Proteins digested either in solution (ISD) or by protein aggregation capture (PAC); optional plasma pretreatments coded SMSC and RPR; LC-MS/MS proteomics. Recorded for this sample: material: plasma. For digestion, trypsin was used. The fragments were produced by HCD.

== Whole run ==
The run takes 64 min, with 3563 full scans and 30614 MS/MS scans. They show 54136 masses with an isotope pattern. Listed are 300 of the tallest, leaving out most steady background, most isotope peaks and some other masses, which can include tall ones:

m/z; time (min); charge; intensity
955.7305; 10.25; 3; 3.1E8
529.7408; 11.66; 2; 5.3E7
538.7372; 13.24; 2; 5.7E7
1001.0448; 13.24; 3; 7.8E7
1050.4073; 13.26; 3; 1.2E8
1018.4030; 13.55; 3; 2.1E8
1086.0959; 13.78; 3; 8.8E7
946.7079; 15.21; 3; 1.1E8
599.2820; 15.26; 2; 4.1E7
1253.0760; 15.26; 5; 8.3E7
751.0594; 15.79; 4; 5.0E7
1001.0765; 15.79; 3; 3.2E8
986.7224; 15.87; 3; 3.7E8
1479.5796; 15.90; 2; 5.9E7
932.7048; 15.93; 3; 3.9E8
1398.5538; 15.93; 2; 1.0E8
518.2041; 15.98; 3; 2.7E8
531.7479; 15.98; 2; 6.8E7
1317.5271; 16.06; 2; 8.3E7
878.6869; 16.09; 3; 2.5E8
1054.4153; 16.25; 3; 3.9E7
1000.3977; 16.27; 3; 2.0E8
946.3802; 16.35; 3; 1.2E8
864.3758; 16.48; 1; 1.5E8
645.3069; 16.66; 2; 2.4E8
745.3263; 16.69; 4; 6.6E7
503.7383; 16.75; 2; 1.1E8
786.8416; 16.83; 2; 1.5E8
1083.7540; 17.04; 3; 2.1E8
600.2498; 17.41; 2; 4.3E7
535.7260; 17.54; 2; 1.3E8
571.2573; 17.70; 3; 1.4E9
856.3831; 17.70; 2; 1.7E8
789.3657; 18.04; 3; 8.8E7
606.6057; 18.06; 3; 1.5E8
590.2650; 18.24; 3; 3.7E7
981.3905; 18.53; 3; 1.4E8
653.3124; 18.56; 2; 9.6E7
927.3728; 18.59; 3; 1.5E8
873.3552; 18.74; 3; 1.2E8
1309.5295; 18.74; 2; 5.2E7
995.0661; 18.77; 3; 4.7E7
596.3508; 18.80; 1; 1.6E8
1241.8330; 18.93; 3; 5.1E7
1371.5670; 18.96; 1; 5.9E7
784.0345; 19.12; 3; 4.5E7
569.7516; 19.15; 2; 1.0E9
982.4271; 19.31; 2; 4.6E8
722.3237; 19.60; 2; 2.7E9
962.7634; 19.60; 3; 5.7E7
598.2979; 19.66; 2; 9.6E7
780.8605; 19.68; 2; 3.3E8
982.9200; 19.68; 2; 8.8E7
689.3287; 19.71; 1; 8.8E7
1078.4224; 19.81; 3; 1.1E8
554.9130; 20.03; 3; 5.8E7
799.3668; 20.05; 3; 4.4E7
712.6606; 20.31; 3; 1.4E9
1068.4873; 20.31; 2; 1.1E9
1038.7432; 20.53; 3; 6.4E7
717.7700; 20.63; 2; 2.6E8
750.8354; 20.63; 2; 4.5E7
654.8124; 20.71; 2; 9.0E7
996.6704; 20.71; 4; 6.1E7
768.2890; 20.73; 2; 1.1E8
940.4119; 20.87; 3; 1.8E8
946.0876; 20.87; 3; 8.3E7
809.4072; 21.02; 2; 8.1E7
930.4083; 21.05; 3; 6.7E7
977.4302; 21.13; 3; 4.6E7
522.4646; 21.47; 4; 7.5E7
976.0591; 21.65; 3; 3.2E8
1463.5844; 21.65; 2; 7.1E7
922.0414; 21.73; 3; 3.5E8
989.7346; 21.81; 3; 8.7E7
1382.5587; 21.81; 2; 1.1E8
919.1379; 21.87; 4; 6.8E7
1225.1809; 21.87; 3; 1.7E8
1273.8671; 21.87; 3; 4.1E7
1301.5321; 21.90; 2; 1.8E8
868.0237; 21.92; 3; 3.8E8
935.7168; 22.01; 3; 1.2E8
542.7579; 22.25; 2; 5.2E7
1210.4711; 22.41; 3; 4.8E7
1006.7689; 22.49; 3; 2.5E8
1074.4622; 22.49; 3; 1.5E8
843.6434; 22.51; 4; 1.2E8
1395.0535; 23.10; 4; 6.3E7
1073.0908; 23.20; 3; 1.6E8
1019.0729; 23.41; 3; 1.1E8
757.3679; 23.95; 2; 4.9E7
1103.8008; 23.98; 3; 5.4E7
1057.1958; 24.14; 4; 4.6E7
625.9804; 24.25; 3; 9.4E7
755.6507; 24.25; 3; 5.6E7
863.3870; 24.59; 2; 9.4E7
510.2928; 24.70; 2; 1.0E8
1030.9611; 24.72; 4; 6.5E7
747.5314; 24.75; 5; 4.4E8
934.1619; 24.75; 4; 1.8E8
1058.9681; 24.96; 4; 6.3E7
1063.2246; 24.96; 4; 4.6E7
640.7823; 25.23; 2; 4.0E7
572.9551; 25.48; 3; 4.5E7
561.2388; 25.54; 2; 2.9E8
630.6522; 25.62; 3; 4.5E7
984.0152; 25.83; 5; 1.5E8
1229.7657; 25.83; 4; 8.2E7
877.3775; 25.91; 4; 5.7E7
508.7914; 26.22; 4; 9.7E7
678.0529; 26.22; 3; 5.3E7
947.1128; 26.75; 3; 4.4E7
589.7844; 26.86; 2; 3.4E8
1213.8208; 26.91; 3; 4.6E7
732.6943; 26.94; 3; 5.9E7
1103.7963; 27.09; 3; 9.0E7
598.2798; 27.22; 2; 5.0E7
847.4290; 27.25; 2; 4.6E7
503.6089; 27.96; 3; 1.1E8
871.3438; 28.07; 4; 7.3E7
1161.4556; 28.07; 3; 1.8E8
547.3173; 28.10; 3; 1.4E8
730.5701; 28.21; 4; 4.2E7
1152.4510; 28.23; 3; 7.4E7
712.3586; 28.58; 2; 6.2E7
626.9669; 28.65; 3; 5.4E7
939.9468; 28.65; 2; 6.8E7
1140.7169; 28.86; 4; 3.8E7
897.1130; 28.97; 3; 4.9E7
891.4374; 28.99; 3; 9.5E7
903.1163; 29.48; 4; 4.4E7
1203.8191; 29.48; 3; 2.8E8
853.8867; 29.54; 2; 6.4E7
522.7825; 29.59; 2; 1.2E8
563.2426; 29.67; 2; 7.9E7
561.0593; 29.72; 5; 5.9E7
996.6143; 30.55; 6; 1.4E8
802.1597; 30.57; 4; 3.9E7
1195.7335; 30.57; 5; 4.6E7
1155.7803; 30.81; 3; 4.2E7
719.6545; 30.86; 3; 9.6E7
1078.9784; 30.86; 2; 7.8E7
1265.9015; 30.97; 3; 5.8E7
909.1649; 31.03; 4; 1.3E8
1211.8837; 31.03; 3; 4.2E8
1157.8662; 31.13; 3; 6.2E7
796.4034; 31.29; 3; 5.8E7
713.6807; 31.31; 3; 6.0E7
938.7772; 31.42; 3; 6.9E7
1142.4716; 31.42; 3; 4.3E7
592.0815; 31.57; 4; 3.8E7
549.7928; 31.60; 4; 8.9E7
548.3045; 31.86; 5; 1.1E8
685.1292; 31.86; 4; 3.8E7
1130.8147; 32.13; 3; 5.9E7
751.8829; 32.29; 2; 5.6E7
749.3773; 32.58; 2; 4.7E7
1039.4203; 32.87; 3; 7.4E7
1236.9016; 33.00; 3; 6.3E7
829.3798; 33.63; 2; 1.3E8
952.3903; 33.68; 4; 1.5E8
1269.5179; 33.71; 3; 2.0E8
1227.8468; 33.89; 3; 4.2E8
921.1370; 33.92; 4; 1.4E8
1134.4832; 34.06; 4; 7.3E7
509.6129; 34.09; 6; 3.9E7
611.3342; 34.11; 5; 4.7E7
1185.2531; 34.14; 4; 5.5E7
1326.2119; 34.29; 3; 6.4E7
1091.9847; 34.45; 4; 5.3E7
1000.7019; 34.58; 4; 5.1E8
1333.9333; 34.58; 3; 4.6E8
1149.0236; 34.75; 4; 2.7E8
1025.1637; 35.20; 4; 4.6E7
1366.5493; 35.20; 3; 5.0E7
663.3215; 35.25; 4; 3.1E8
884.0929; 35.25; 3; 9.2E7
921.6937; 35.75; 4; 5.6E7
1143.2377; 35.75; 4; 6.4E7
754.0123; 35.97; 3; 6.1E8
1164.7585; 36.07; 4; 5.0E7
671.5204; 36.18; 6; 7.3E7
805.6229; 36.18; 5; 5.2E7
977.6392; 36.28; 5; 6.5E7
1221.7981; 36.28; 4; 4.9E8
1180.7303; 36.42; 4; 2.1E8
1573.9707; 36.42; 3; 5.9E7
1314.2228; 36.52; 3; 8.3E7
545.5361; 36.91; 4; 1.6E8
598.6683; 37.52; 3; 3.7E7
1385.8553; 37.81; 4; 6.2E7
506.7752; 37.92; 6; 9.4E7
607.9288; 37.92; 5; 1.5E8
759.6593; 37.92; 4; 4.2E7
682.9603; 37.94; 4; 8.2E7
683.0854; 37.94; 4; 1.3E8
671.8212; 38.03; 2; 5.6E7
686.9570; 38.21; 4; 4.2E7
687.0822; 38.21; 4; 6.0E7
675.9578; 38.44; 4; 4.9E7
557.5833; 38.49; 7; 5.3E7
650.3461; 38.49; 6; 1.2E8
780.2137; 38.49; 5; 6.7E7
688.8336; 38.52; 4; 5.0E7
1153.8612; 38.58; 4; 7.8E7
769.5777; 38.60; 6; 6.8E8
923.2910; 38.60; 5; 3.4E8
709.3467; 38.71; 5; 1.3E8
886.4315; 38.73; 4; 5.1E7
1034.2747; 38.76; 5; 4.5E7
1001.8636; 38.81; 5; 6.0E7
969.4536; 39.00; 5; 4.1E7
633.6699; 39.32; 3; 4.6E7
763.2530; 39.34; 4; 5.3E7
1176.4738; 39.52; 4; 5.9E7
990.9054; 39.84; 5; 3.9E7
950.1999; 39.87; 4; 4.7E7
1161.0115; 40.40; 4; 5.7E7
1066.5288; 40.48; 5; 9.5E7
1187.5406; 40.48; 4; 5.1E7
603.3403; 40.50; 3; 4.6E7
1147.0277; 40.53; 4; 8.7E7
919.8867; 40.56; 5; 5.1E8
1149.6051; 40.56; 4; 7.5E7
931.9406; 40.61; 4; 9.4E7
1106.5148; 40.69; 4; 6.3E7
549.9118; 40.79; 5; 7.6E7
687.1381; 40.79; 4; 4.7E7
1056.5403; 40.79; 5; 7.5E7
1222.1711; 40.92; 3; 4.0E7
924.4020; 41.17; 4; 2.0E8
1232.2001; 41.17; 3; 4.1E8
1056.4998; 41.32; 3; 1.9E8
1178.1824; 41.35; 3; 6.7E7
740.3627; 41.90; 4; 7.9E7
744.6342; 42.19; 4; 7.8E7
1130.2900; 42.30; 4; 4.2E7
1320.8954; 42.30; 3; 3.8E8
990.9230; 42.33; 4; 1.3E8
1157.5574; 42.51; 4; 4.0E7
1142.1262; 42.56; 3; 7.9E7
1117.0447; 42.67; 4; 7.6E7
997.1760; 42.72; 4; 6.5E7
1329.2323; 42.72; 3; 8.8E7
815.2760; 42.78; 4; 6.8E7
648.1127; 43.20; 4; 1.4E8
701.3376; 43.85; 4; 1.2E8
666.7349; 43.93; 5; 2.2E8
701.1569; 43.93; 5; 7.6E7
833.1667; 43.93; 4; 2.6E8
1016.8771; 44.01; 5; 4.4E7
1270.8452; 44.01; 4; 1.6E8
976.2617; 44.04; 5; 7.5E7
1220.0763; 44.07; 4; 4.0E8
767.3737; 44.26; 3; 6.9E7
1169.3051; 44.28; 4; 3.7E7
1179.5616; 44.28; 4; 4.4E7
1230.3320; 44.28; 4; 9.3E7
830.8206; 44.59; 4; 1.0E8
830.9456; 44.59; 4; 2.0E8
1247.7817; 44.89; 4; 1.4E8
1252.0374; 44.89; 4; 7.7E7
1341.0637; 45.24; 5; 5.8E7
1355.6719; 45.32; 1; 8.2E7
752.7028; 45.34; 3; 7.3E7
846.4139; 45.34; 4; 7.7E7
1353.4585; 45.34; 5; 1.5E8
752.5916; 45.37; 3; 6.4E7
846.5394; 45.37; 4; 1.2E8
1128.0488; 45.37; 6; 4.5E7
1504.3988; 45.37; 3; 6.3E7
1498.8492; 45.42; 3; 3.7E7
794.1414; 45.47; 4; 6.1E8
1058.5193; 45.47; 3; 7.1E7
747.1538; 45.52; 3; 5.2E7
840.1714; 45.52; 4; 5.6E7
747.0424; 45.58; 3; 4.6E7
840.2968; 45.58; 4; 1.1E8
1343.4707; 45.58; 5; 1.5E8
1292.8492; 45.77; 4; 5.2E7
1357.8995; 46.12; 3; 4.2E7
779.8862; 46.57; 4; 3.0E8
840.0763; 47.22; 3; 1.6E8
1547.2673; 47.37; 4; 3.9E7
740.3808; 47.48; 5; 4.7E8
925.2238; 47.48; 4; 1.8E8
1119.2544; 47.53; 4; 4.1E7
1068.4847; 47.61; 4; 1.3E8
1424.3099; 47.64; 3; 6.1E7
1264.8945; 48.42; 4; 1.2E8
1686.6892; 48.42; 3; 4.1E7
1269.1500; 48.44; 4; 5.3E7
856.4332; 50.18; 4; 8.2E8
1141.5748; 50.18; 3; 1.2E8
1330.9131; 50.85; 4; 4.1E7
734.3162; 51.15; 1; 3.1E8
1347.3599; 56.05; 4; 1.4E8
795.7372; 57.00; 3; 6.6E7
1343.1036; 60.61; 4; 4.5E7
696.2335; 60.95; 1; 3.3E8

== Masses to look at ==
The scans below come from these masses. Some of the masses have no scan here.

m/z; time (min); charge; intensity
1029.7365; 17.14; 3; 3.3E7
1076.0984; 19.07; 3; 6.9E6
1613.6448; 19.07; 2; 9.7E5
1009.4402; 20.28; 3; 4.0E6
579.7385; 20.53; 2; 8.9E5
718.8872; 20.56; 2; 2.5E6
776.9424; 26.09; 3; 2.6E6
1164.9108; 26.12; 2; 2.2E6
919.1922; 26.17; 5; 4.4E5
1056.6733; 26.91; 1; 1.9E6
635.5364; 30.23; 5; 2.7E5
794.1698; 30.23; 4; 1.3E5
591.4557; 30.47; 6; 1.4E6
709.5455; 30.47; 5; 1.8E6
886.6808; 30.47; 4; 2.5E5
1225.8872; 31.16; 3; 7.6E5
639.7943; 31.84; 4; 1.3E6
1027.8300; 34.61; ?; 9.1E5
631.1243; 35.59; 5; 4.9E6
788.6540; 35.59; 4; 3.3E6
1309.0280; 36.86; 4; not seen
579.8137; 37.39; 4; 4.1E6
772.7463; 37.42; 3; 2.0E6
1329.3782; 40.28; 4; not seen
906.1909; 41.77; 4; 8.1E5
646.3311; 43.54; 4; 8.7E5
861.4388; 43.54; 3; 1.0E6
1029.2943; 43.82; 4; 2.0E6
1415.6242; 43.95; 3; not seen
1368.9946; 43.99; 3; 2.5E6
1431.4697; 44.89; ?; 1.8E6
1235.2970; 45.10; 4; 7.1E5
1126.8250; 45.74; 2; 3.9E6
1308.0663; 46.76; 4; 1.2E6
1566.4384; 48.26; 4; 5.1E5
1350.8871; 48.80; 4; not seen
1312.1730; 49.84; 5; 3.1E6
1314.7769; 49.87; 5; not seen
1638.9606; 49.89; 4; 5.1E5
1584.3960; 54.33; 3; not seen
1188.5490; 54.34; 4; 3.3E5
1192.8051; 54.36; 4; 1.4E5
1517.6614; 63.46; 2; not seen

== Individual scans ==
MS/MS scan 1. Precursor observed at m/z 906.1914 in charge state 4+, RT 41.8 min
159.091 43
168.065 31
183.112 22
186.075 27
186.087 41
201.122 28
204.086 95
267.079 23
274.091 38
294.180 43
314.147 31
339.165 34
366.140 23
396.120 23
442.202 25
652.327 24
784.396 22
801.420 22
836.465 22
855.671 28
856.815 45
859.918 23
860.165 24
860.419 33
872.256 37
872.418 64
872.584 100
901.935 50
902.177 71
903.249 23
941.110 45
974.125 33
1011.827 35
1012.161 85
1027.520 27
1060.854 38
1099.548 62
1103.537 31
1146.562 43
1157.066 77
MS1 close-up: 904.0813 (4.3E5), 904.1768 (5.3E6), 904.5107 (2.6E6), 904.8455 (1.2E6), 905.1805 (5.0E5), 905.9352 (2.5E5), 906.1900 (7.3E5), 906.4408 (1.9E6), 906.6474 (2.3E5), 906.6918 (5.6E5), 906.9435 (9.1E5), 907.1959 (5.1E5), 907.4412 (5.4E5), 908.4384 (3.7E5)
Best candidate: ANQQFLVYCEIDGSGNGWTVFQKRLDGSVDFK (90%)
Peak assignments:
ion	m/z
y(2)	294.18
y(6)	652.33
y(18)^2+	1027.52
y(20)^2+	1099.55
y(21)^2+	1157.07
y(25)^3+	941.11
y(26)^3+	974.13
y(27)^3+	1011.83
y(28)^3+	1060.85
y(29)^3+	1103.54
y(30)^4+	859.92
b(2)	186.09
b(3)	314.15
b(4)	442.20
b(7)	801.42
b(7)-NH3	784.40
prec-NH3^4+	901.94
int. TV-H2O	183.11
int. TV	201.12
int. YC	267.08
int. YCE	396.12
imm W	159.09
y(30)^4+ iso1	860.17
y(30)^4+ iso2	860.42
y(27)^3+ iso1	1012.16

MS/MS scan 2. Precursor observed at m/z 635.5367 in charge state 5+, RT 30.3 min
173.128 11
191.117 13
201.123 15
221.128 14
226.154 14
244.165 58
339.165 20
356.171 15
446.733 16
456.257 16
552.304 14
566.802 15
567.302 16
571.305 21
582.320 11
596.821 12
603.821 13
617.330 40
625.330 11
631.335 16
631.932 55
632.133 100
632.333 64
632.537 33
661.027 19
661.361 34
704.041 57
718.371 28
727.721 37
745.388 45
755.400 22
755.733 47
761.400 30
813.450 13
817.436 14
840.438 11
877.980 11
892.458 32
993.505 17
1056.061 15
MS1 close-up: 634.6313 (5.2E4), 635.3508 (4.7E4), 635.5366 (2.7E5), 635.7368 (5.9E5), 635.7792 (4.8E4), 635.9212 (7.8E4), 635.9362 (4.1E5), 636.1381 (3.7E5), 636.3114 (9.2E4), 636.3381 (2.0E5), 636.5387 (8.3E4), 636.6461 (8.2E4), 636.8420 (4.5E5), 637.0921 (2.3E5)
Best candidate: FAHTVVTSRVVNRANTVQEATFQMELPK (90%)
Peak assignments:
ion	m/z
y(2)	244.17
y(5)	617.33
y(6)	745.39
y(7)	892.46
y(7)^2+	446.73
y(8)	993.51
y(22)^3+	840.44
b(3)	356.17
b(18)^3+	661.03
b(19)^3+	704.04
b(20)^3+	727.72
y(2)-H2O	226.15
a(2)	191.12
prec-H2O^5+	631.93
prec-NH3^5+	632.13
int. TV-CO	173.13
int. TV	201.12
prec-NH3^5+ iso1	632.33
prec-NH3^5+ iso2	632.54
b(18)^3+ iso1	661.36

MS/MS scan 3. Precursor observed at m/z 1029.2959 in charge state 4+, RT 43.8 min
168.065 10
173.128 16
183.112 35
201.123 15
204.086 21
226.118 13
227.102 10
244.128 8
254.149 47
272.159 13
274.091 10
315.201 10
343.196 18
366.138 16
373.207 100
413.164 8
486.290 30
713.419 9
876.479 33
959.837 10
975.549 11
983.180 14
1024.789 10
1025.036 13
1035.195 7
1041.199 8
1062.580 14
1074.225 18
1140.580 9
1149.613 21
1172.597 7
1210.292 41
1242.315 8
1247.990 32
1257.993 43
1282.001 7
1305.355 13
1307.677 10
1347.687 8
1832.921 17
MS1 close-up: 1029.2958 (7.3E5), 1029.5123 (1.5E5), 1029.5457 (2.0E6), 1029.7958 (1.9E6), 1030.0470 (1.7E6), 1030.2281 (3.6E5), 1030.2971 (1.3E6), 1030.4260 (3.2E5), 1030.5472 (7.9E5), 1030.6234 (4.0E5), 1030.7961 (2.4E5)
Best candidate: VTAAPQSVCALRAVDQSVLLMKPDAELSASSVYNLLPEK (90%)
Peak assignments:
ion	m/z
y(3)	373.21
y(4)	486.29
y(6)	713.42
y(7)	876.48
y(8)	975.55
y(9)	1062.58
y(10)	1149.61
y(12)	1307.68
y(17)	1832.92
y(35)^3+	1257.99
y(37)^3+	1305.36
b(2)	201.12
b(3)	272.16
b(4)	343.20
b(26)^2+	1347.69
b(34)^3+	1172.60
b(35)^3+	1210.29
b(36)^3+	1247.99
b(2)-H2O	183.11
b(3)-H2O	254.15
a(2)	173.13
a(4)	315.20
prec-H2O^4+	1024.79
prec-NH3^4+	1025.04
int. PQ	226.12
int. PE	227.10
int. TAA	244.13
int. PDAE	413.16

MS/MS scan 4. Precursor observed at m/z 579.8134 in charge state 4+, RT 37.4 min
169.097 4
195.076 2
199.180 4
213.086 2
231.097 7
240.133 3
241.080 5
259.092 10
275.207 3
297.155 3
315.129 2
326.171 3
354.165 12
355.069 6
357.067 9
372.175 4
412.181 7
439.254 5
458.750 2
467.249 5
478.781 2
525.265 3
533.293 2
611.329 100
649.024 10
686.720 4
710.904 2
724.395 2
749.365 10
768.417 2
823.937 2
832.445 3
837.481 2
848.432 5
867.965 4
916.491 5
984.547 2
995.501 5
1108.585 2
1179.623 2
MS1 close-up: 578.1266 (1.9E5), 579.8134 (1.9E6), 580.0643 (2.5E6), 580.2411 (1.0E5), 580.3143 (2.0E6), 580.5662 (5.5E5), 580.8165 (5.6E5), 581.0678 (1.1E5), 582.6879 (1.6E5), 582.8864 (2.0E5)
Best candidate: EELLPAQDIKALFVSEEEKK (99%)
Peak assignments:
ion	m/z
y(2)	275.21
y(4)	533.29
y(6)	749.37
y(7)	848.43
y(8)	995.50
y(9)	1108.59
y(10)	1179.62
y(12)^2+	710.90
y(13)^2+	768.42
y(14)^2+	832.45
y(15)^2+	867.97
y(16)^2+	916.49
y(16)^3+	611.33
y(17)^3+	649.02
y(18)^3+	686.72
b(2)	259.09
b(3)	372.18
y(14)-NH3^2+	823.94
b(2)-H2O	241.08
b(3)-H2O	354.17
b(4)-H2O	467.25
a(2)	231.10
int. PA	169.10
int. PAQ	297.16
int. AQD	315.13
int. PAQD	412.18
int. PAQDI	525.27

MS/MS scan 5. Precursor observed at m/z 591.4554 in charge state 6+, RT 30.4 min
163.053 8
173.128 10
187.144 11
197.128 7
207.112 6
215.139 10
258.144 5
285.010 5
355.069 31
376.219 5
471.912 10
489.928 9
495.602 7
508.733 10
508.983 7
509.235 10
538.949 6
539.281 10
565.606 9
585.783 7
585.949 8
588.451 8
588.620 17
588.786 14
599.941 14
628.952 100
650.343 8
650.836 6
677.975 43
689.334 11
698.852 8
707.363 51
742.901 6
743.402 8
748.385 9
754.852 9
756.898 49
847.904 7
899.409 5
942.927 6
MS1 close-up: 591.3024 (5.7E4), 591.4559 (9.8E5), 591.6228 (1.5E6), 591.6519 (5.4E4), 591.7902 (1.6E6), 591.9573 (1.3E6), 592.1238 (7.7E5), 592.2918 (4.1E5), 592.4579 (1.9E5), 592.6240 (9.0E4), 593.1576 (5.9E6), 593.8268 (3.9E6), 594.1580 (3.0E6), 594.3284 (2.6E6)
Best candidate: LTVDKSRWQQGNVFSCSVMHEALHNHYTQK (90%)
Peak assignments:
ion	m/z
y(3)	376.22
y(4)	539.28
y(11)^2+	689.33
y(12)^2+	754.85
y(14)^2+	847.90
y(14)^3+	565.61
y(15)^2+	899.41
y(15)^3+	599.94
y(16)^2+	942.93
y(16)^3+	628.95
y(17)^3+	677.98
b(2)	215.14
b(11)^2+	650.34
b(12)^2+	707.36
b(12)^3+	471.91
b(13)^2+	756.90
y(2)-NH3	258.14
b(2)-H2O	197.13
b(12)-NH3^2+	698.85
b(13)-NH3^2+	748.39
a(2)	187.14
prec-H2O^6+	588.45
prec-NH3^6+	588.62
prec-NH3^6+ iso1	588.79

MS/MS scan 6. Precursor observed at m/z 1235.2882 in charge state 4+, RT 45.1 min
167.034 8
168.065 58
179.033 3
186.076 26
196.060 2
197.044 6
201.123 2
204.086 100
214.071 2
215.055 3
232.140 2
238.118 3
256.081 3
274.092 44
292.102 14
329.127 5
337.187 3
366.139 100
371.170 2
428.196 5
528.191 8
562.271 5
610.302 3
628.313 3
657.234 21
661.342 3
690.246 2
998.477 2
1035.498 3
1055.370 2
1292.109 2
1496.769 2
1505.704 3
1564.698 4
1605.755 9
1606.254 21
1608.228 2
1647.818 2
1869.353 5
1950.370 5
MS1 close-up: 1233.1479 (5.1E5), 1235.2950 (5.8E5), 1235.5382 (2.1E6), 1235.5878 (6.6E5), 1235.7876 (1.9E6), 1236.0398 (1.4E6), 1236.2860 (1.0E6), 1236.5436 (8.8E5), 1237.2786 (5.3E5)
Best candidate: SIPAC(+57.02)VPWSPYLFQPNDTC(+57.02)IVSGWGR, glycosylated (about 1931 Da of glycan, composition uncertain) (90%)
Peak assignments:
ion	m/z
y(2)	232.14
y(5)	562.27
y(6)	661.34
y(9)	1035.50
b(2)	201.12
b(6)	628.31
b(9)	998.48
b(6)-H2O	610.30
ox HexNAc-2H2O	168.07
ox HexNAc-H2O	186.08
ox HexNAc	204.09
ox HexHexNAc	366.14
ox Hex2HexNAc	528.19
Y1^2+	1605.76
Y4^2+	1869.35
Y5^2+	1950.37
int. PAC(+57.02)	329.13
int. PWS	371.17
int. PAC(+57.02)V	428.20
Y1^2+ iso1	1606.25

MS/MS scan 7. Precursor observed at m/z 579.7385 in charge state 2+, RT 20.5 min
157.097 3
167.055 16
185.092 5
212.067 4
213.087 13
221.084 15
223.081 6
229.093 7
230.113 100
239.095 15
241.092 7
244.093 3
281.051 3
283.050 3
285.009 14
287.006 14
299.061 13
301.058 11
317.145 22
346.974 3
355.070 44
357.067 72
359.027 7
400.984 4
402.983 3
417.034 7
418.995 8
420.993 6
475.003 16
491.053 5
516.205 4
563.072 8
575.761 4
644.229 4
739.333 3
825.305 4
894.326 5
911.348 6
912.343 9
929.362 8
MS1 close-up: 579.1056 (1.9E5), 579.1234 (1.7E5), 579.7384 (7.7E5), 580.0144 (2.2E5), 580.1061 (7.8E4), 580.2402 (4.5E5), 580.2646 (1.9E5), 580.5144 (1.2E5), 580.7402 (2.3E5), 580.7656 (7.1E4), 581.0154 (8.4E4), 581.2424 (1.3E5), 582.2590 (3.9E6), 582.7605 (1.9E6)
Best candidate: NNEGTYYSPN (85%)
Peak assignments:
ion	m/z
y(2)	230.11
y(3)	317.15
b(2)	229.09
b(5)	516.21
b(8)	929.36
y(2)-NH3	213.09
b(2)-NH3	212.07
b(7)-NH3	825.31
b(8)-H2O	911.35
b(8)-NH3	912.34

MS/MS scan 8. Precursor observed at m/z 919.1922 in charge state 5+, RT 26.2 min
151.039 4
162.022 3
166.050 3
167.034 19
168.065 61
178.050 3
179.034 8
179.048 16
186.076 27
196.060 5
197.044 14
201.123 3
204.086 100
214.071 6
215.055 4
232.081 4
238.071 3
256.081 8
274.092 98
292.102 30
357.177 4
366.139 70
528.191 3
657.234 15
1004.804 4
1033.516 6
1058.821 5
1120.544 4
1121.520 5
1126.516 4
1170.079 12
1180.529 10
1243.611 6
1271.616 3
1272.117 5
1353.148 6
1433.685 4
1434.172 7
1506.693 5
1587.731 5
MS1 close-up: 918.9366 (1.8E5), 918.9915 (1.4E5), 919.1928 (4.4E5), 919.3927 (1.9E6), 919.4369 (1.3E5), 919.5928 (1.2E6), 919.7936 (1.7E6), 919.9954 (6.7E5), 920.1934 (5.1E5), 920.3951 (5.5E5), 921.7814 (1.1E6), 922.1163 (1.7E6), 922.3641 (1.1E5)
Best candidate: none found

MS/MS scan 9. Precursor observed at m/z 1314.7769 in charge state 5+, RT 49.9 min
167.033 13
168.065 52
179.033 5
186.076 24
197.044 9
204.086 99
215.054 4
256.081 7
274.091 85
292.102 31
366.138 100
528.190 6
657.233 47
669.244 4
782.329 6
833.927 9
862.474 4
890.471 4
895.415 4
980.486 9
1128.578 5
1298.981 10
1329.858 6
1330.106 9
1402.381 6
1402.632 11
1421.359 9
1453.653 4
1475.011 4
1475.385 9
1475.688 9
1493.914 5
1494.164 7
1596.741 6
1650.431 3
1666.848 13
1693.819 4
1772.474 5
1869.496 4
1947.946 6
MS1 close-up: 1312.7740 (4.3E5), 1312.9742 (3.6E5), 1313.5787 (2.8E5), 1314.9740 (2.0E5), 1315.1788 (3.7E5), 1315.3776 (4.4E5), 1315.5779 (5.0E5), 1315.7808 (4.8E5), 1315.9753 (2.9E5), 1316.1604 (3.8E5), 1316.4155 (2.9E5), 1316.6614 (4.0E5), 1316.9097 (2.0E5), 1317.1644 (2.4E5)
Best candidate: no peptide assigned

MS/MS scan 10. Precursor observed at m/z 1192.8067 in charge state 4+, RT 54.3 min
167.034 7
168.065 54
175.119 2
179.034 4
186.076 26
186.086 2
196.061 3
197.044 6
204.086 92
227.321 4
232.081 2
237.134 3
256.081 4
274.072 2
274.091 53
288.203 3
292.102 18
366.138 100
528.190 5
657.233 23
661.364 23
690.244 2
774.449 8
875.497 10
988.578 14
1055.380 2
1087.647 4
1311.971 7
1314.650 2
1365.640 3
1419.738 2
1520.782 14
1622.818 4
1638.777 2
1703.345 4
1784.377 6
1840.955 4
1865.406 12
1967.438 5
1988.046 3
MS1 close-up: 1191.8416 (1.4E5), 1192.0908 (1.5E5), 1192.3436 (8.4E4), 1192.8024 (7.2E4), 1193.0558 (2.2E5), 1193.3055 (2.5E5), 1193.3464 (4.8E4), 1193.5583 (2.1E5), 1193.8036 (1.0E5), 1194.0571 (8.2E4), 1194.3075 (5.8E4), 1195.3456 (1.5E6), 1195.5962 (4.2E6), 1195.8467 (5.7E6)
Best candidate: VHNGSEILFSYFQDLVITLPFELR carrying about 1931 Da of N-glycan of unsettled composition (90%)
Peak assignments:
ion	m/z
y(1)	175.12
y(2)	288.20
y(5)	661.36
y(6)	774.45
y(7)	875.50
y(8)	988.58
y(9)	1087.65
y(16)	1988.05
b(2)	237.13
ox HexNAc-2H2O	168.07
ox HexNAc-H2O	186.08
ox HexNAc	204.09
ox HexHexNAc	366.14
ox Hex2HexNAc	528.19
Y1^2+	1520.78
Y3^2+	1703.35
Y4^2+	1784.38
Y5^2+	1865.41

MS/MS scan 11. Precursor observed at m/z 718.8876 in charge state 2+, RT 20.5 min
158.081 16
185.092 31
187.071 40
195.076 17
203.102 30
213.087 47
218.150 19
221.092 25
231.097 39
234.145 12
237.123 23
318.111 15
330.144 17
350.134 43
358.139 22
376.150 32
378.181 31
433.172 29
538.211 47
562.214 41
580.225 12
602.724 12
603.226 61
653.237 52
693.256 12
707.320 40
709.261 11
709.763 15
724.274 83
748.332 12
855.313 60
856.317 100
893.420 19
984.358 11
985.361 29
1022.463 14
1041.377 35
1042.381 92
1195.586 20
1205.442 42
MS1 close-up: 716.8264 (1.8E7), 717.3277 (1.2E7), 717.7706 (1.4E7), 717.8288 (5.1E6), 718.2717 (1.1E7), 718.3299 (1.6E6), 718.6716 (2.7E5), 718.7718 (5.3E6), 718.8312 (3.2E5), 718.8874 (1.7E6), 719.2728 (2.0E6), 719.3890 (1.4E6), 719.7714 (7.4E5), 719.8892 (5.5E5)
Best candidate: LKC(+57.02)ASLQKFGER (60%)
Peak assignments:
ion	m/z
y(10)	1195.59
Probably co-isolated: ETYGEMADC(+57.02)C(+57.02)AK, 2+, precursor 717.77. Ions: y(2) 218.15, b(2) 231.10, y(3) 378.18, y(4) 538.21, b(5) 580.23, y(5) 653.24, y(6) 724.27, y(7) 855.31, y(8) 984.36, y(9) 1041.38

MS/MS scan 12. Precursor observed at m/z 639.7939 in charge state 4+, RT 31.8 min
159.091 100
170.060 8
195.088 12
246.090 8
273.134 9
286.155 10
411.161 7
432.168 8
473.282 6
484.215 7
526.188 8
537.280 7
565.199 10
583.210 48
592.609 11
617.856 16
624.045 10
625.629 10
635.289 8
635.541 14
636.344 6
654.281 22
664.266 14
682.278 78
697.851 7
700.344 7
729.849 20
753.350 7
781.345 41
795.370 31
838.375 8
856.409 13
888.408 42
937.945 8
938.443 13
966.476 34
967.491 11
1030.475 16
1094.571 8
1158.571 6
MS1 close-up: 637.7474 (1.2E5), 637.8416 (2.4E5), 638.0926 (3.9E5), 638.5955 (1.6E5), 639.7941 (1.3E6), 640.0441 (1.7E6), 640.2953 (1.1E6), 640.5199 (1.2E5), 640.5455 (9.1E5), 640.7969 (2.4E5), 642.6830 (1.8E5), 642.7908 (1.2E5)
Best candidate: HGTDDGVVWMNWKGSWYSM(+15.99)RK (99%)
Peak assignments:
ion	m/z
y(4)	537.28
y(5)	700.34
y(8)	1030.48
y(9)	1158.57
y(11)^2+	729.85
y(12)^2+	795.37
y(13)^2+	888.41
y(13)^3+	592.61
y(14)^2+	937.95
y(14)^3+	625.63
b(2)	195.09
b(4)	411.16
b(5)	526.19
b(6)	583.21
b(7)	682.28
b(8)	781.35
b(9)^2+	484.22
y(4)-CH4SO	473.28
y(5)-CH4SO	636.34
y(8)-CH4SO	966.48
y(9)-CH4SO	1094.57
y(11)-CH4SO^2+	697.85
y(13)-CH4SO^2+	856.41
b(6)-H2O	565.20
b(7)-H2O	664.27
a(7)	654.28
a(8)	753.35
prec-H2O^4+	635.29
prec-NH3^4+	635.54
int. MN	246.09
int. VW	286.16
int. WMN	432.17
imm W	159.09
y(14)^2+ iso1	938.44

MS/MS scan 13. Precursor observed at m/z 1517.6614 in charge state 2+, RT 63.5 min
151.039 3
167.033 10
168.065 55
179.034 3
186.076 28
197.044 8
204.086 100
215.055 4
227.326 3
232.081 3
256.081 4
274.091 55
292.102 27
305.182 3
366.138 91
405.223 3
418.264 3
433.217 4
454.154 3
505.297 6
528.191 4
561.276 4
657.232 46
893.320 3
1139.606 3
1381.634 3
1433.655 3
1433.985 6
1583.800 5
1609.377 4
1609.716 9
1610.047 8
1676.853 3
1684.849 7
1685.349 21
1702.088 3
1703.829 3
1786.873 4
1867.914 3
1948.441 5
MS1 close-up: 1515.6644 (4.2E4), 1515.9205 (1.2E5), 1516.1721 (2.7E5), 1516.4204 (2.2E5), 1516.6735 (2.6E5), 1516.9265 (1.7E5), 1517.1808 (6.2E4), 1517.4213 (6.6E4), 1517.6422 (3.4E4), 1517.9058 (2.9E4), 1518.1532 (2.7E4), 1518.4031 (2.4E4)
Best candidate: no confident match

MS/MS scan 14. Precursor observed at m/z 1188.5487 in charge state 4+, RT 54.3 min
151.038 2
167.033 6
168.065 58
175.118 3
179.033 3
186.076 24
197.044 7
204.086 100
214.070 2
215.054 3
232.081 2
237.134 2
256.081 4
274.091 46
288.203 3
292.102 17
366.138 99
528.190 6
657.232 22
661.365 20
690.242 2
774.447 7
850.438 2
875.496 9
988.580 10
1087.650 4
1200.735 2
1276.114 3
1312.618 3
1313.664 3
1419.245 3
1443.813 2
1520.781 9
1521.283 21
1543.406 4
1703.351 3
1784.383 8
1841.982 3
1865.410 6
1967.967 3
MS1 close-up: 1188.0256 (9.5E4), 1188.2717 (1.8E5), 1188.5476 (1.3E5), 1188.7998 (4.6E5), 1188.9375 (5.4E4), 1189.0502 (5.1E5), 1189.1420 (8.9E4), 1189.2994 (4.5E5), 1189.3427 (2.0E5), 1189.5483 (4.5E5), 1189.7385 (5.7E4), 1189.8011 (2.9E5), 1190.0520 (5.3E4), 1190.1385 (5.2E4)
Best candidate: VHN(+1913.68)GSEILFSYFQDLVITLPFELR (90%)
Peak assignments:
ion	m/z
y(1)	175.12
y(2)	288.20
y(5)	661.37
y(6)	774.45
y(7)	875.50
y(8)	988.58
y(9)	1087.65
y(10)	1200.74
y(12)	1443.81
b(2)	237.13
b(8)	850.44
ox HexNAc-2H2O	168.07
ox HexNAc-H2O	186.08
ox HexNAc	204.09
ox NeuAc-H2O	274.09
ox NeuAc	292.10
ox HexHexNAc	366.14
ox Hex2HexNAc	528.19
ox HexHexNAcNeuAc	657.23
Y0^2+	1419.25
Y1^2+	1520.78
Y3^2+	1703.35
Y4^2+	1784.38
Y5^2+	1865.41
Y1^2+ iso1	1521.28

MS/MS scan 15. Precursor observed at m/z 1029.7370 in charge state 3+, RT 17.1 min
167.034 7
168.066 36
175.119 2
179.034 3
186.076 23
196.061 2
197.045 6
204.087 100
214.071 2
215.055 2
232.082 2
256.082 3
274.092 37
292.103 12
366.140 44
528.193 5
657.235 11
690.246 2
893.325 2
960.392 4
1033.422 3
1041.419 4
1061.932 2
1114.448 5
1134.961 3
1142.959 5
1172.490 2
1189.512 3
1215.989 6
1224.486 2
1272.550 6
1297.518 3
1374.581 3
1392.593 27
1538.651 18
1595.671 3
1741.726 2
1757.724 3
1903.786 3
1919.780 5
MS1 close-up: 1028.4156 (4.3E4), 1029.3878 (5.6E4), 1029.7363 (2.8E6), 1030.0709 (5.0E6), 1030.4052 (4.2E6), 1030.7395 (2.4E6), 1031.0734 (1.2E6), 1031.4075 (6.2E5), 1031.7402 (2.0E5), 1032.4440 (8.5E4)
Best candidate: no peptide assigned

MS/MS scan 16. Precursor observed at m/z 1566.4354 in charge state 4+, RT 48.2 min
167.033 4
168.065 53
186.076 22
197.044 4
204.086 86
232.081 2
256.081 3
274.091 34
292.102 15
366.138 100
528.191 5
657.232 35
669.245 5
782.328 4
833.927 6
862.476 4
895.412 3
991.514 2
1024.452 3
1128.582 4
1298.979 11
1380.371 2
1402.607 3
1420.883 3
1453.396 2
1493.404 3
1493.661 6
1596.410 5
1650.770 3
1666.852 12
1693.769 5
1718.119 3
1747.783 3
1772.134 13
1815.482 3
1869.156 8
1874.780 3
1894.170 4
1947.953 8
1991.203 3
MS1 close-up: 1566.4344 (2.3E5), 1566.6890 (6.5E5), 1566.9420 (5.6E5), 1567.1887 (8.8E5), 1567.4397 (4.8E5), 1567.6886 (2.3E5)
Best candidate: unidentified

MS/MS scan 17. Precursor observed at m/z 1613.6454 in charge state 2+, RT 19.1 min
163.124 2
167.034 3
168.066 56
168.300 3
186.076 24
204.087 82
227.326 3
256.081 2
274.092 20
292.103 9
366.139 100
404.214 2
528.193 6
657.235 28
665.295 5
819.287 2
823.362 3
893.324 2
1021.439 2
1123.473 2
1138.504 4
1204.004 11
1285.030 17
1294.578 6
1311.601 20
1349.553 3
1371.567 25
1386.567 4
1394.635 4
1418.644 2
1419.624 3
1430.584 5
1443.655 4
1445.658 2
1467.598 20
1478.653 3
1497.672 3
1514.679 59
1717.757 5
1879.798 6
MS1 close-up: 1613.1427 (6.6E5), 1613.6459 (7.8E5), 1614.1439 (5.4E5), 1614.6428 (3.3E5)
Best candidate: FLNN(+1913.68)GTC(+57.02)TAEGK isolated at M+1 (90%)
Peak assignments:
ion	m/z
y(4)	404.21
y(6)	665.30
y(8)	823.36
ox HexNAc-2H2O	168.07
ox HexNAc-H2O	186.08
ox HexNAc	204.09
ox NeuAc-H2O	274.09
ox NeuAc	292.10
ox HexHexNAc	366.14
ox Hex2HexNAc	528.19
ox HexHexNAcNeuAc	657.24
Y4^2+	1021.44
Y0	1311.60
Y1	1514.68
Y2	1717.76
Y3	1879.80

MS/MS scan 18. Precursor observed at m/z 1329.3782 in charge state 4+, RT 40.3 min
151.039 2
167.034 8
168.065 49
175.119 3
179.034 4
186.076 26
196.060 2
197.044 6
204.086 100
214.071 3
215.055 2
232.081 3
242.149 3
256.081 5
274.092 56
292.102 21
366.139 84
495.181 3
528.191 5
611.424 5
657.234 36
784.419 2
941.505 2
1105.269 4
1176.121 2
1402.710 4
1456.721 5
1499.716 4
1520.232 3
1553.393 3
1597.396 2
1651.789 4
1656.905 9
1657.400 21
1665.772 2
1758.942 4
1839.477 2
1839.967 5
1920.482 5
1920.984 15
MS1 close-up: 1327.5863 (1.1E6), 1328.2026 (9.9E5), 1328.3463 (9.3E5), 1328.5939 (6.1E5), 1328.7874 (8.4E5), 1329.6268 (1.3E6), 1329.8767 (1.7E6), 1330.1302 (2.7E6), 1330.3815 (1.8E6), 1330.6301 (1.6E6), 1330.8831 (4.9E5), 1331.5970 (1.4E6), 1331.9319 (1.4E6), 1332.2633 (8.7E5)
Best candidate: unknown

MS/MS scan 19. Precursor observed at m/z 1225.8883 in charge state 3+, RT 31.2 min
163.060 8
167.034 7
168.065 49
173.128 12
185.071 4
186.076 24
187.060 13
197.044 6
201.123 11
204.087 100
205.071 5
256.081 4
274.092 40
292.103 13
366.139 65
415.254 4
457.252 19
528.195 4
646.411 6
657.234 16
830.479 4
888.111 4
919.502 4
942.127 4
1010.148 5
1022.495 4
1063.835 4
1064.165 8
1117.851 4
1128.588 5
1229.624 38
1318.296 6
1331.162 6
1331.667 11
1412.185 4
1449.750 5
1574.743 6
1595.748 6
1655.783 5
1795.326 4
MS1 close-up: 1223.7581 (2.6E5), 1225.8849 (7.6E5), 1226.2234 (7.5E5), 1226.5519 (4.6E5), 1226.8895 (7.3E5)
Best candidate: not identified

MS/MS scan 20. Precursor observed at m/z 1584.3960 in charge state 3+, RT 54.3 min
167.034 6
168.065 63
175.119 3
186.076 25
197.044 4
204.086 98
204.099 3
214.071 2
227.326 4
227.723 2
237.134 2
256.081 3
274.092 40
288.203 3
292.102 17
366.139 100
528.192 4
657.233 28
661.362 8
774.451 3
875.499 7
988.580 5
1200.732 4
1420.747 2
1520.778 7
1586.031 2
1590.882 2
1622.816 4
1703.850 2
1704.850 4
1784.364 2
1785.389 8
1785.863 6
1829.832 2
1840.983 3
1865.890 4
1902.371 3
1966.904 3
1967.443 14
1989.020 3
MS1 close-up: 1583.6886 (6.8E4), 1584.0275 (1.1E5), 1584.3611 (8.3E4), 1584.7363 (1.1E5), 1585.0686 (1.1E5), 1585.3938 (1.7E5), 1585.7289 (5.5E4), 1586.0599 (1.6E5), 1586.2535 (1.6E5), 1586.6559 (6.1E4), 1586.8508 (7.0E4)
Best candidate: VHN(+1913.68)GSEILFSYFQDLVITLPFELR (90%)
Peak assignments:
ion	m/z
y(1)	175.12
y(2)	288.20
y(5)	661.36
y(6)	774.45
y(7)	875.50
y(8)	988.58
y(10)	1200.73
y(13)	1590.88
y(15)	1840.98
b(2)	237.13
ox HexNAc-2H2O	168.07
ox HexNAc-H2O	186.08
ox HexNAc	204.09
ox NeuAc-H2O	274.09
ox NeuAc	292.10
ox HexHexNAc	366.14
ox Hex2HexNAc	528.19
ox HexHexNAcNeuAc	657.23
Y1^2+	1520.78
Y4^2+	1784.36

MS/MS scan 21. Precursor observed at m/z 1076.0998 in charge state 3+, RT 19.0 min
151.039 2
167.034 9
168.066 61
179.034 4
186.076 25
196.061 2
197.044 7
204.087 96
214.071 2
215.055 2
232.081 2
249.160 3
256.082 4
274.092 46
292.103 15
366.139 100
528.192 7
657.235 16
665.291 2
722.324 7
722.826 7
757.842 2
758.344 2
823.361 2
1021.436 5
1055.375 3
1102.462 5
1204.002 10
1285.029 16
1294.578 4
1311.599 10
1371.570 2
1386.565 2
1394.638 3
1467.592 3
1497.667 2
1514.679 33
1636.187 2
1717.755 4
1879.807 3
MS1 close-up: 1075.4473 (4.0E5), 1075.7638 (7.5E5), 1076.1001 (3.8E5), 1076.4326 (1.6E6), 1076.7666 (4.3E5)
Best candidate: unknown

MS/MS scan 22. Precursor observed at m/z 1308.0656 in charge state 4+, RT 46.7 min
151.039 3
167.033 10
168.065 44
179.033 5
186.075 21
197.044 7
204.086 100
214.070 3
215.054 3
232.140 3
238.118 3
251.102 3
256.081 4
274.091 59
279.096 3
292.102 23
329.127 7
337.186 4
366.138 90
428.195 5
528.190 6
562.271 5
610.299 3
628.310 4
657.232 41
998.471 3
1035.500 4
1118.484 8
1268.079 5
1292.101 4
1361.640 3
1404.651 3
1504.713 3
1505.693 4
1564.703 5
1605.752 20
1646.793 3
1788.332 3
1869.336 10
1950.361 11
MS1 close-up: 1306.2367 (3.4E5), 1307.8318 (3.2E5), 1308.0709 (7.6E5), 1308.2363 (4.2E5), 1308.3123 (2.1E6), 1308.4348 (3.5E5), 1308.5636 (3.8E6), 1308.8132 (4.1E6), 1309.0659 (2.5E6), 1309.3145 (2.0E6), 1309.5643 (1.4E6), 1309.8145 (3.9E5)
Best candidate: SIPAC(+57.02)VPWSPYLFQPNDTC(+57.02)IVSGWGR carrying about 2222 Da of N-glycan of unsettled composition (90%)
Peak assignments:
ion	m/z
y(2)	232.14
y(5)	562.27
y(9)	1035.50
b(6)	628.31
b(9)	998.47
b(14)	1646.79
b(6)-H2O	610.30
ox HexNAc-2H2O	168.07
ox HexNAc-H2O	186.08
ox HexNAc	204.09
ox NeuAc-H2O	274.09
ox NeuAc	292.10
ox HexHexNAc	366.14
ox Hex2HexNAc	528.19
ox HexHexNAcNeuAc	657.23
Y1^2+	1605.75
Y4^2+	1869.34
Y5^2+	1950.36
int. PAC(+57.02)	329.13
int. PAC(+57.02)V	428.20

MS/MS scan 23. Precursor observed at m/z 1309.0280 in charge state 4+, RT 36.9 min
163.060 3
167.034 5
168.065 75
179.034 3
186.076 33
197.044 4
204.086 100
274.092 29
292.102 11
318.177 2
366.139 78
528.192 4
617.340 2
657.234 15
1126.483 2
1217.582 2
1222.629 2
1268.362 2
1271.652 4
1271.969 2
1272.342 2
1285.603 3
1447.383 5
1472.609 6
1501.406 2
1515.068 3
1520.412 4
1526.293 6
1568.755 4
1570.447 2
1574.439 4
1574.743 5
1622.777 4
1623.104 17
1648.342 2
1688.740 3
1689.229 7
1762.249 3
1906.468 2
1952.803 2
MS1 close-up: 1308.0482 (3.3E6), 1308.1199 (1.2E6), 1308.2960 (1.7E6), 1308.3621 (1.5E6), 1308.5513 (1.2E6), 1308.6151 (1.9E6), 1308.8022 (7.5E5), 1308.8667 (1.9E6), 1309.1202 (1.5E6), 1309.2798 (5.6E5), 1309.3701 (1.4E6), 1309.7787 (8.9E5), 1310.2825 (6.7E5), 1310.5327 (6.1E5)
Best candidate: no reliable match

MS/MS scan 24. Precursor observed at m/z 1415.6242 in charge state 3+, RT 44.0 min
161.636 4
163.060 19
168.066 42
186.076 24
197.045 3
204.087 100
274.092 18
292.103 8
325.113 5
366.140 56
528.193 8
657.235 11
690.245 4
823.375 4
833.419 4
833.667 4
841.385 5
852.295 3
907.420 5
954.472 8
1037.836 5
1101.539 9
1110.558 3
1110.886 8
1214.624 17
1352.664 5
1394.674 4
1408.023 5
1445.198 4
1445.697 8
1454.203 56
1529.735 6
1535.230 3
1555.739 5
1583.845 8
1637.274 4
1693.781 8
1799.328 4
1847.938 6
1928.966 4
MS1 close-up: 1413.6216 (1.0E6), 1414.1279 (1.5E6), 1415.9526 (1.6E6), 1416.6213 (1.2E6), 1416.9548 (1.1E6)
Best candidate: ELC(+57.02)TISHIFIPAMGNITYDFSFK with an N-glycan of about 1541 Da, composition not settled (90%)
Peak assignments:
ion	m/z
y(7)	907.42
b(7)	841.39
b(8)	954.47
b(9)	1101.54
b(10)	1214.62
b(7)-H2O	823.38
ox HexNAc-2H2O	168.07
ox HexNAc-H2O	186.08
ox HexNAc	204.09
ox HexHexNAc	366.14
ox Hex2HexNAc	528.19
Y0^2+	1352.66
Y1^2+	1454.20
Y2^2+	1555.74

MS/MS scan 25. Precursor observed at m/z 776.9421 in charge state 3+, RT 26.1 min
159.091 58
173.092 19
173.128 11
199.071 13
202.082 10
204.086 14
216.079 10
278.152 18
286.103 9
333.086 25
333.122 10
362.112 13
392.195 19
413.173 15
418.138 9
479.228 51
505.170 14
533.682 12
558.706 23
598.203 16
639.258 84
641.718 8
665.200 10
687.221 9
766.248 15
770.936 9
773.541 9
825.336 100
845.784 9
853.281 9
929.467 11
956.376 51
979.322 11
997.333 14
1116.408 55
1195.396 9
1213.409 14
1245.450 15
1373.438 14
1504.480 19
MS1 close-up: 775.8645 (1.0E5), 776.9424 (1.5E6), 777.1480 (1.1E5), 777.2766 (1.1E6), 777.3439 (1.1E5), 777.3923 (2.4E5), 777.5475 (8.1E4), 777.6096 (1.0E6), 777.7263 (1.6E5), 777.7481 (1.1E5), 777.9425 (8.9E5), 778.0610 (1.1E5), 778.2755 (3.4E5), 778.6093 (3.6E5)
Best candidate: TAC(+57.02)GDC(+57.02)TSGSSEC(+57.02)MWC(+57.02)SNMK (99%)
Peak assignments:
ion	m/z
y(2)	278.15
y(3)	392.20
y(4)	479.23
y(5)	639.26
y(6)	825.34
y(6)^2+	413.17
y(7)	956.38
y(8)	1116.41
y(8)^2+	558.71
y(9)	1245.45
b(2)	173.09
b(3)	333.12
b(5)	505.17
b(6)	665.20
b(7)	766.25
b(8)	853.28
b(10)	997.33
b(12)	1213.41
b(13)	1373.44
b(14)	1504.48
b(10)-H2O	979.32
b(12)-H2O	1195.40
prec-H2O^3+	770.94
int. SN	202.08
int. C(+57.02)GD	333.09
int. C(+57.02)SN	362.11
imm W	159.09

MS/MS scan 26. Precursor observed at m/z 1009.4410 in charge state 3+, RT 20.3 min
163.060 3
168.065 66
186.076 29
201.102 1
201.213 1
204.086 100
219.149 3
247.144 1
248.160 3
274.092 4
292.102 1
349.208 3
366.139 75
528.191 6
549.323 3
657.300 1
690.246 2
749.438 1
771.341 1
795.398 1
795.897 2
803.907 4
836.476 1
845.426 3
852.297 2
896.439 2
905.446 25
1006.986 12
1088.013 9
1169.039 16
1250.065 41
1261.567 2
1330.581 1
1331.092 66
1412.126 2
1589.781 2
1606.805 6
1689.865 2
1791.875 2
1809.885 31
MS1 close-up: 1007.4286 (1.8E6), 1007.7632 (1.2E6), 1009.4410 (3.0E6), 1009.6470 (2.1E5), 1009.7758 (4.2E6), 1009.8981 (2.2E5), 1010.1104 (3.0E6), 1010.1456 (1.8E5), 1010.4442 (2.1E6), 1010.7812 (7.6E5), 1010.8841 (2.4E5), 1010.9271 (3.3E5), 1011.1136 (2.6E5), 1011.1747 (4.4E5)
Best candidate: FVEGSHNSTVSLTTK with an N-glycan of about 1420 Da, composition not settled (90%)
Peak assignments:
ion	m/z
y(2)	248.16
y(3)	349.21
y(5)	549.32
y(7)	749.44
y(8)	836.48
b(2)	247.14
b(6)	657.30
b(7)	771.34
a(2)	219.15
ox HexNAc-2H2O	168.07
ox HexNAc-H2O	186.08
ox HexNAc	204.09
ox HexHexNAc	366.14
ox Hex2HexNAc	528.19
Y0^2+	803.91
Y1^2+	905.45
Y2^2+	1006.99
Y3^2+	1088.01
Y4^2+	1169.04
Y5^2+	1250.07
Y0	1606.81
Y1	1809.89

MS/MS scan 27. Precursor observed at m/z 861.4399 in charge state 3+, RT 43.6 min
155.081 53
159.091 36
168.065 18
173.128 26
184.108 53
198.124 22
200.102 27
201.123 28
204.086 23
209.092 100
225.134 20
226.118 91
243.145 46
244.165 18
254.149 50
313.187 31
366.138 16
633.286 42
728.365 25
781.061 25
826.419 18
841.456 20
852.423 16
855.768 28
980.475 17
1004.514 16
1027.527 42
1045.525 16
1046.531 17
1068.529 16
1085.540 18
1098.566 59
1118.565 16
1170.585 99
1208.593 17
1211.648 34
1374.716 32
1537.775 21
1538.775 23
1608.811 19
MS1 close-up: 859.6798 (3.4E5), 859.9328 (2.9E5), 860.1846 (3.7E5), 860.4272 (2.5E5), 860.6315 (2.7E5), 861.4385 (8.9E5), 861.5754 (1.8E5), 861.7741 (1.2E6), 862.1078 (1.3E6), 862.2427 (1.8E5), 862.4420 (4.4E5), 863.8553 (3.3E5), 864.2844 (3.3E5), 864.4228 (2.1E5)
Best candidate: NKPGVYTDVAYYLAWIREHTVS (90%)
Peak assignments:
ion	m/z
y(6)	728.37
y(7)	841.46
y(8)	1027.53
y(9)	1098.57
y(10)	1211.65
y(11)	1374.72
y(12)	1537.78
y(13)	1608.81
y(20)^2+	1170.59
b(2)	243.15
b(10)	1045.53
b(11)	1208.59
b(2)-H2O	225.13
b(2)-NH3	226.12
prec-NH3^3+	855.77
int. PG	155.08
int. TV-CO	173.13
int. TV	201.12
int. PGV	254.15
int. PGVYTD	633.29
imm W	159.09
b(10) iso1	1046.53
y(12) iso1	1538.78

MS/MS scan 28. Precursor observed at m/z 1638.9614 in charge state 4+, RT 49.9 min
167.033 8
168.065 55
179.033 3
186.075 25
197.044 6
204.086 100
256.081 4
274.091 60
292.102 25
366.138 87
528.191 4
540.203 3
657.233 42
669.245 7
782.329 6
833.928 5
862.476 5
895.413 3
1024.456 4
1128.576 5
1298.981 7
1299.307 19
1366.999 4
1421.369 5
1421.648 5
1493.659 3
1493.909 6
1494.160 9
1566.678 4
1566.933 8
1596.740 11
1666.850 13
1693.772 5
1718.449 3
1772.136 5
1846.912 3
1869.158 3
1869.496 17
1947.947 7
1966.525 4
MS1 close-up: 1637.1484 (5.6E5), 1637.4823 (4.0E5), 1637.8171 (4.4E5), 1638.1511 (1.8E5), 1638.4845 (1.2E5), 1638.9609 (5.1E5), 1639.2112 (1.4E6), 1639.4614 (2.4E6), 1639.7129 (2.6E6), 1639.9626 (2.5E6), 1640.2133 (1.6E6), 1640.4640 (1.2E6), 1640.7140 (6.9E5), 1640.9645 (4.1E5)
Best candidate: none found

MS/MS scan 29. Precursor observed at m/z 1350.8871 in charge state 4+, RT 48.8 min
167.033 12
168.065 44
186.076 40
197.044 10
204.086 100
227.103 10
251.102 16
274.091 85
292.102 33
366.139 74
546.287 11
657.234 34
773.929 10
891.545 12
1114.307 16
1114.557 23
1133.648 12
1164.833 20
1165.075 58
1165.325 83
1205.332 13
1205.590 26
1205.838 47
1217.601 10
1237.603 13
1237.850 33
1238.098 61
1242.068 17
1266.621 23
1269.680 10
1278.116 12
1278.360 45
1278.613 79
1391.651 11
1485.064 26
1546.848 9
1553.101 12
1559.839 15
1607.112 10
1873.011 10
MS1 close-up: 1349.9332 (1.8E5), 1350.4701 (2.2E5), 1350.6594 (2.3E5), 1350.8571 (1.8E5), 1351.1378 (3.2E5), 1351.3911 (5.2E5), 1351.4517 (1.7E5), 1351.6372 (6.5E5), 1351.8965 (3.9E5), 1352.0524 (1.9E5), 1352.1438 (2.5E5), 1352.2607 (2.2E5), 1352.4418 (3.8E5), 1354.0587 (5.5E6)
Best candidate: no peptide assigned

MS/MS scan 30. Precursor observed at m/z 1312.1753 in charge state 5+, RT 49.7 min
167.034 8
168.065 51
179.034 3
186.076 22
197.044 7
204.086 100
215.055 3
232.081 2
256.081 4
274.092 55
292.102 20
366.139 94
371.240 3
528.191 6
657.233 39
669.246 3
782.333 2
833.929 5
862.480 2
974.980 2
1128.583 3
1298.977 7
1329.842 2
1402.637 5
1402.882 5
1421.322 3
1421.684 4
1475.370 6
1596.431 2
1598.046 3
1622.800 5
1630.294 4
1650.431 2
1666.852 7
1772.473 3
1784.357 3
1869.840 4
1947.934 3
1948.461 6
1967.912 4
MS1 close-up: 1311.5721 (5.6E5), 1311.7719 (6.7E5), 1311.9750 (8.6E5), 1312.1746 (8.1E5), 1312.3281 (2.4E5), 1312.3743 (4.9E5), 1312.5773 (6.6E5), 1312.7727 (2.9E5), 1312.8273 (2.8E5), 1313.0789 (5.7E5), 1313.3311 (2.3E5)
Best candidate: unknown

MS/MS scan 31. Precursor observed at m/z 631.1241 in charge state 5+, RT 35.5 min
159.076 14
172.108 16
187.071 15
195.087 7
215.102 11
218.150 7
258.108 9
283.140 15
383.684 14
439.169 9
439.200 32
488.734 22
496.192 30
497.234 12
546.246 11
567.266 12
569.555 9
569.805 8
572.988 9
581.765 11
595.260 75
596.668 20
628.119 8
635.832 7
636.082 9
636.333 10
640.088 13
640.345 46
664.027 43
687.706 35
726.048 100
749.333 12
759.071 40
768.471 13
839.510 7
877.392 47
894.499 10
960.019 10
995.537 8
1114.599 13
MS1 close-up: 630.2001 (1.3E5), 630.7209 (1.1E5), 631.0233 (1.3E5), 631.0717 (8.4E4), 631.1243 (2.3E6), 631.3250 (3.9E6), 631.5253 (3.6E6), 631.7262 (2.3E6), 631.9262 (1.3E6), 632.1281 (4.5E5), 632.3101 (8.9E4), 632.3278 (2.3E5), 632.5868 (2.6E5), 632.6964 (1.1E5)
Best candidate: DWHGVPGQVDAAMAGRIYISGMAPRPSLAK (99%)
Peak assignments:
ion	m/z
y(2)	218.15
y(7)	768.47
y(8)	839.51
y(11)	1114.60
y(16)^3+	572.99
y(17)^2+	894.50
y(17)^3+	596.67
y(18)^2+	960.02
y(18)^3+	640.35
y(19)^2+	995.54
y(19)^3+	664.03
y(20)^3+	687.71
y(21)^3+	726.05
y(22)^3+	759.07
b(3)	439.17
b(4)	496.19
b(5)	595.26
b(7)	749.33
b(8)	877.39
b(8)^2+	439.20
b(9)^2+	488.73
b(10)^2+	546.25
b(11)^2+	581.77
a(5)	567.27
int. DA-CO	159.08
int. DA	187.07
int. HG	195.09
int. VD	215.10
int. DAA	258.11
int. PGQ	283.14
int. PGQVD	497.23

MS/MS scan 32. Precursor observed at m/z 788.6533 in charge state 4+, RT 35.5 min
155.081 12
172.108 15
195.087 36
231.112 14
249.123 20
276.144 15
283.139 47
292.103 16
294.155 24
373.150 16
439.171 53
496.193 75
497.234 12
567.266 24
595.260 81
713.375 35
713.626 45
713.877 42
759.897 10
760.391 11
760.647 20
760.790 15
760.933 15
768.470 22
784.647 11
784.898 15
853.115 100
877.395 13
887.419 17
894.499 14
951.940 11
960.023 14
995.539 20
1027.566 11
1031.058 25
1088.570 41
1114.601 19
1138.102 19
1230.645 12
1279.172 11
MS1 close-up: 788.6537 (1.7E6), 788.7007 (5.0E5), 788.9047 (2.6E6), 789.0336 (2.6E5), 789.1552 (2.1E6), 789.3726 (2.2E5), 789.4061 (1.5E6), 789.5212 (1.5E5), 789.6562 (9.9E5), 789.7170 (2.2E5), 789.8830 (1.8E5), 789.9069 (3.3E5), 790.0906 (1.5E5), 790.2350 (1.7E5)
The same neutral mass as scan 31, in a different charge state and at about the same time. Recurring here: that scan's b(4), b(5), b(8), y(7), y(11), y(17)^2+, y(18)^2+ and y(19)^2+.
Best candidate: DWHGVPGQVDAAMAGRIYISGMAPRPSLAK (90%)
Peak assignments:
ion	m/z
y(7)	768.47
y(10)	1027.57
y(11)	1114.60
y(17)^2+	894.50
y(18)^2+	960.02
y(19)^2+	995.54
y(20)^2+	1031.06
y(21)^2+	1088.57
y(22)^2+	1138.10
y(24)^2+	1230.65
y(25)^2+	1279.17
y(25)^3+	853.12
y(28)^4+	713.38
y(29)^4+	759.90
b(3)	439.17
b(4)	496.19
b(5)	595.26
b(8)	877.40
a(5)	567.27
int. PG	155.08
int. HG	195.09
int. PGQ	283.14
int. HGV	294.16
int. PGQVD	497.23
y(28)^4+ iso1	713.63
y(28)^4+ iso2	713.88

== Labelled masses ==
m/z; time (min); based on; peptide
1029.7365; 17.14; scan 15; unknown
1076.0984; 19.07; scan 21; unknown
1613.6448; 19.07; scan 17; FLNN(+1913.68)GTC(+57.02)TAEGK isolated at M+1
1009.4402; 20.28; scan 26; FVEGSHNSTVSLTTK, glycosylated (about 1420 Da of glycan, composition uncertain)
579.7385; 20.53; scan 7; NNEGTYYSPN
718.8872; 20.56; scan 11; LKC(+57.02)ASLQKFGER (uncertain)
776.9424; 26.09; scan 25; TAC(+57.02)GDC(+57.02)TSGSSEC(+57.02)MWC(+57.02)SNMK
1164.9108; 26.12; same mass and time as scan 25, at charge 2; TAC(+57.02)GDC(+57.02)TSGSSEC(+57.02)MWC(+57.02)SNMK
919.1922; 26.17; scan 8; unknown
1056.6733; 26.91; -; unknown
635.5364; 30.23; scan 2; FAHTVVTSRVVNRANTVQEATFQMELPK
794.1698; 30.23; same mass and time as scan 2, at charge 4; FAHTVVTSRVVNRANTVQEATFQMELPK
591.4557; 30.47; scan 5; LTVDKSRWQQGNVFSCSVMHEALHNHYTQK
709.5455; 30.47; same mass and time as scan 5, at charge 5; LTVDKSRWQQGNVFSCSVMHEALHNHYTQK
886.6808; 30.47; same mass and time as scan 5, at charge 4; LTVDKSRWQQGNVFSCSVMHEALHNHYTQK
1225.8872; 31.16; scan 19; unknown
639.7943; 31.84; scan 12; HGTDDGVVWMNWKGSWYSM(+15.99)RK
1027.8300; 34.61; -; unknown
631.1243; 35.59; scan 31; DWHGVPGQVDAAMAGRIYISGMAPRPSLAK
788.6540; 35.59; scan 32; DWHGVPGQVDAAMAGRIYISGMAPRPSLAK
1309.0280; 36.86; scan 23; unknown
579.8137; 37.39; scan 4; EELLPAQDIKALFVSEEEKK
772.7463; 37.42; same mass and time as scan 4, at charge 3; EELLPAQDIKALFVSEEEKK
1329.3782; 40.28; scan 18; unknown
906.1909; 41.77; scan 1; ANQQFLVYCEIDGSGNGWTVFQKRLDGSVDFK
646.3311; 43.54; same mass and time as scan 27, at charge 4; NKPGVYTDVAYYLAWIREHTVS
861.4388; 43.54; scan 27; NKPGVYTDVAYYLAWIREHTVS
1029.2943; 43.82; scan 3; VTAAPQSVCALRAVDQSVLLMKPDAELSASSVYNLLPEK
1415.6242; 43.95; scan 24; ELC(+57.02)TISHIFIPAMGNITYDFSFK plus an N-glycan near 1541 Da; its composition is open
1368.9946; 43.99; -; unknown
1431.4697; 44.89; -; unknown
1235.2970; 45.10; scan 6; SIPAC(+57.02)VPWSPYLFQPNDTC(+57.02)IVSGWGR plus an N-glycan near 1931 Da; its composition is open
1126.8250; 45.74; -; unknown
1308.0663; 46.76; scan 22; SIPAC(+57.02)VPWSPYLFQPNDTC(+57.02)IVSGWGR plus an N-glycan near 2222 Da; its composition is open
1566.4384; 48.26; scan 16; unknown
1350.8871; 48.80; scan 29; unknown
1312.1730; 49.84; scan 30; unknown
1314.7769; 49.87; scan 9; unknown
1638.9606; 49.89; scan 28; unknown
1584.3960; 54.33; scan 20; VHN(+1913.68)GSEILFSYFQDLVITLPFELR
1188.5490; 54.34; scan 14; VHN(+1913.68)GSEILFSYFQDLVITLPFELR
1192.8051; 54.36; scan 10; VHNGSEILFSYFQDLVITLPFELR with an N-glycan of about 1931 Da, composition not settled
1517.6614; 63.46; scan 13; unknown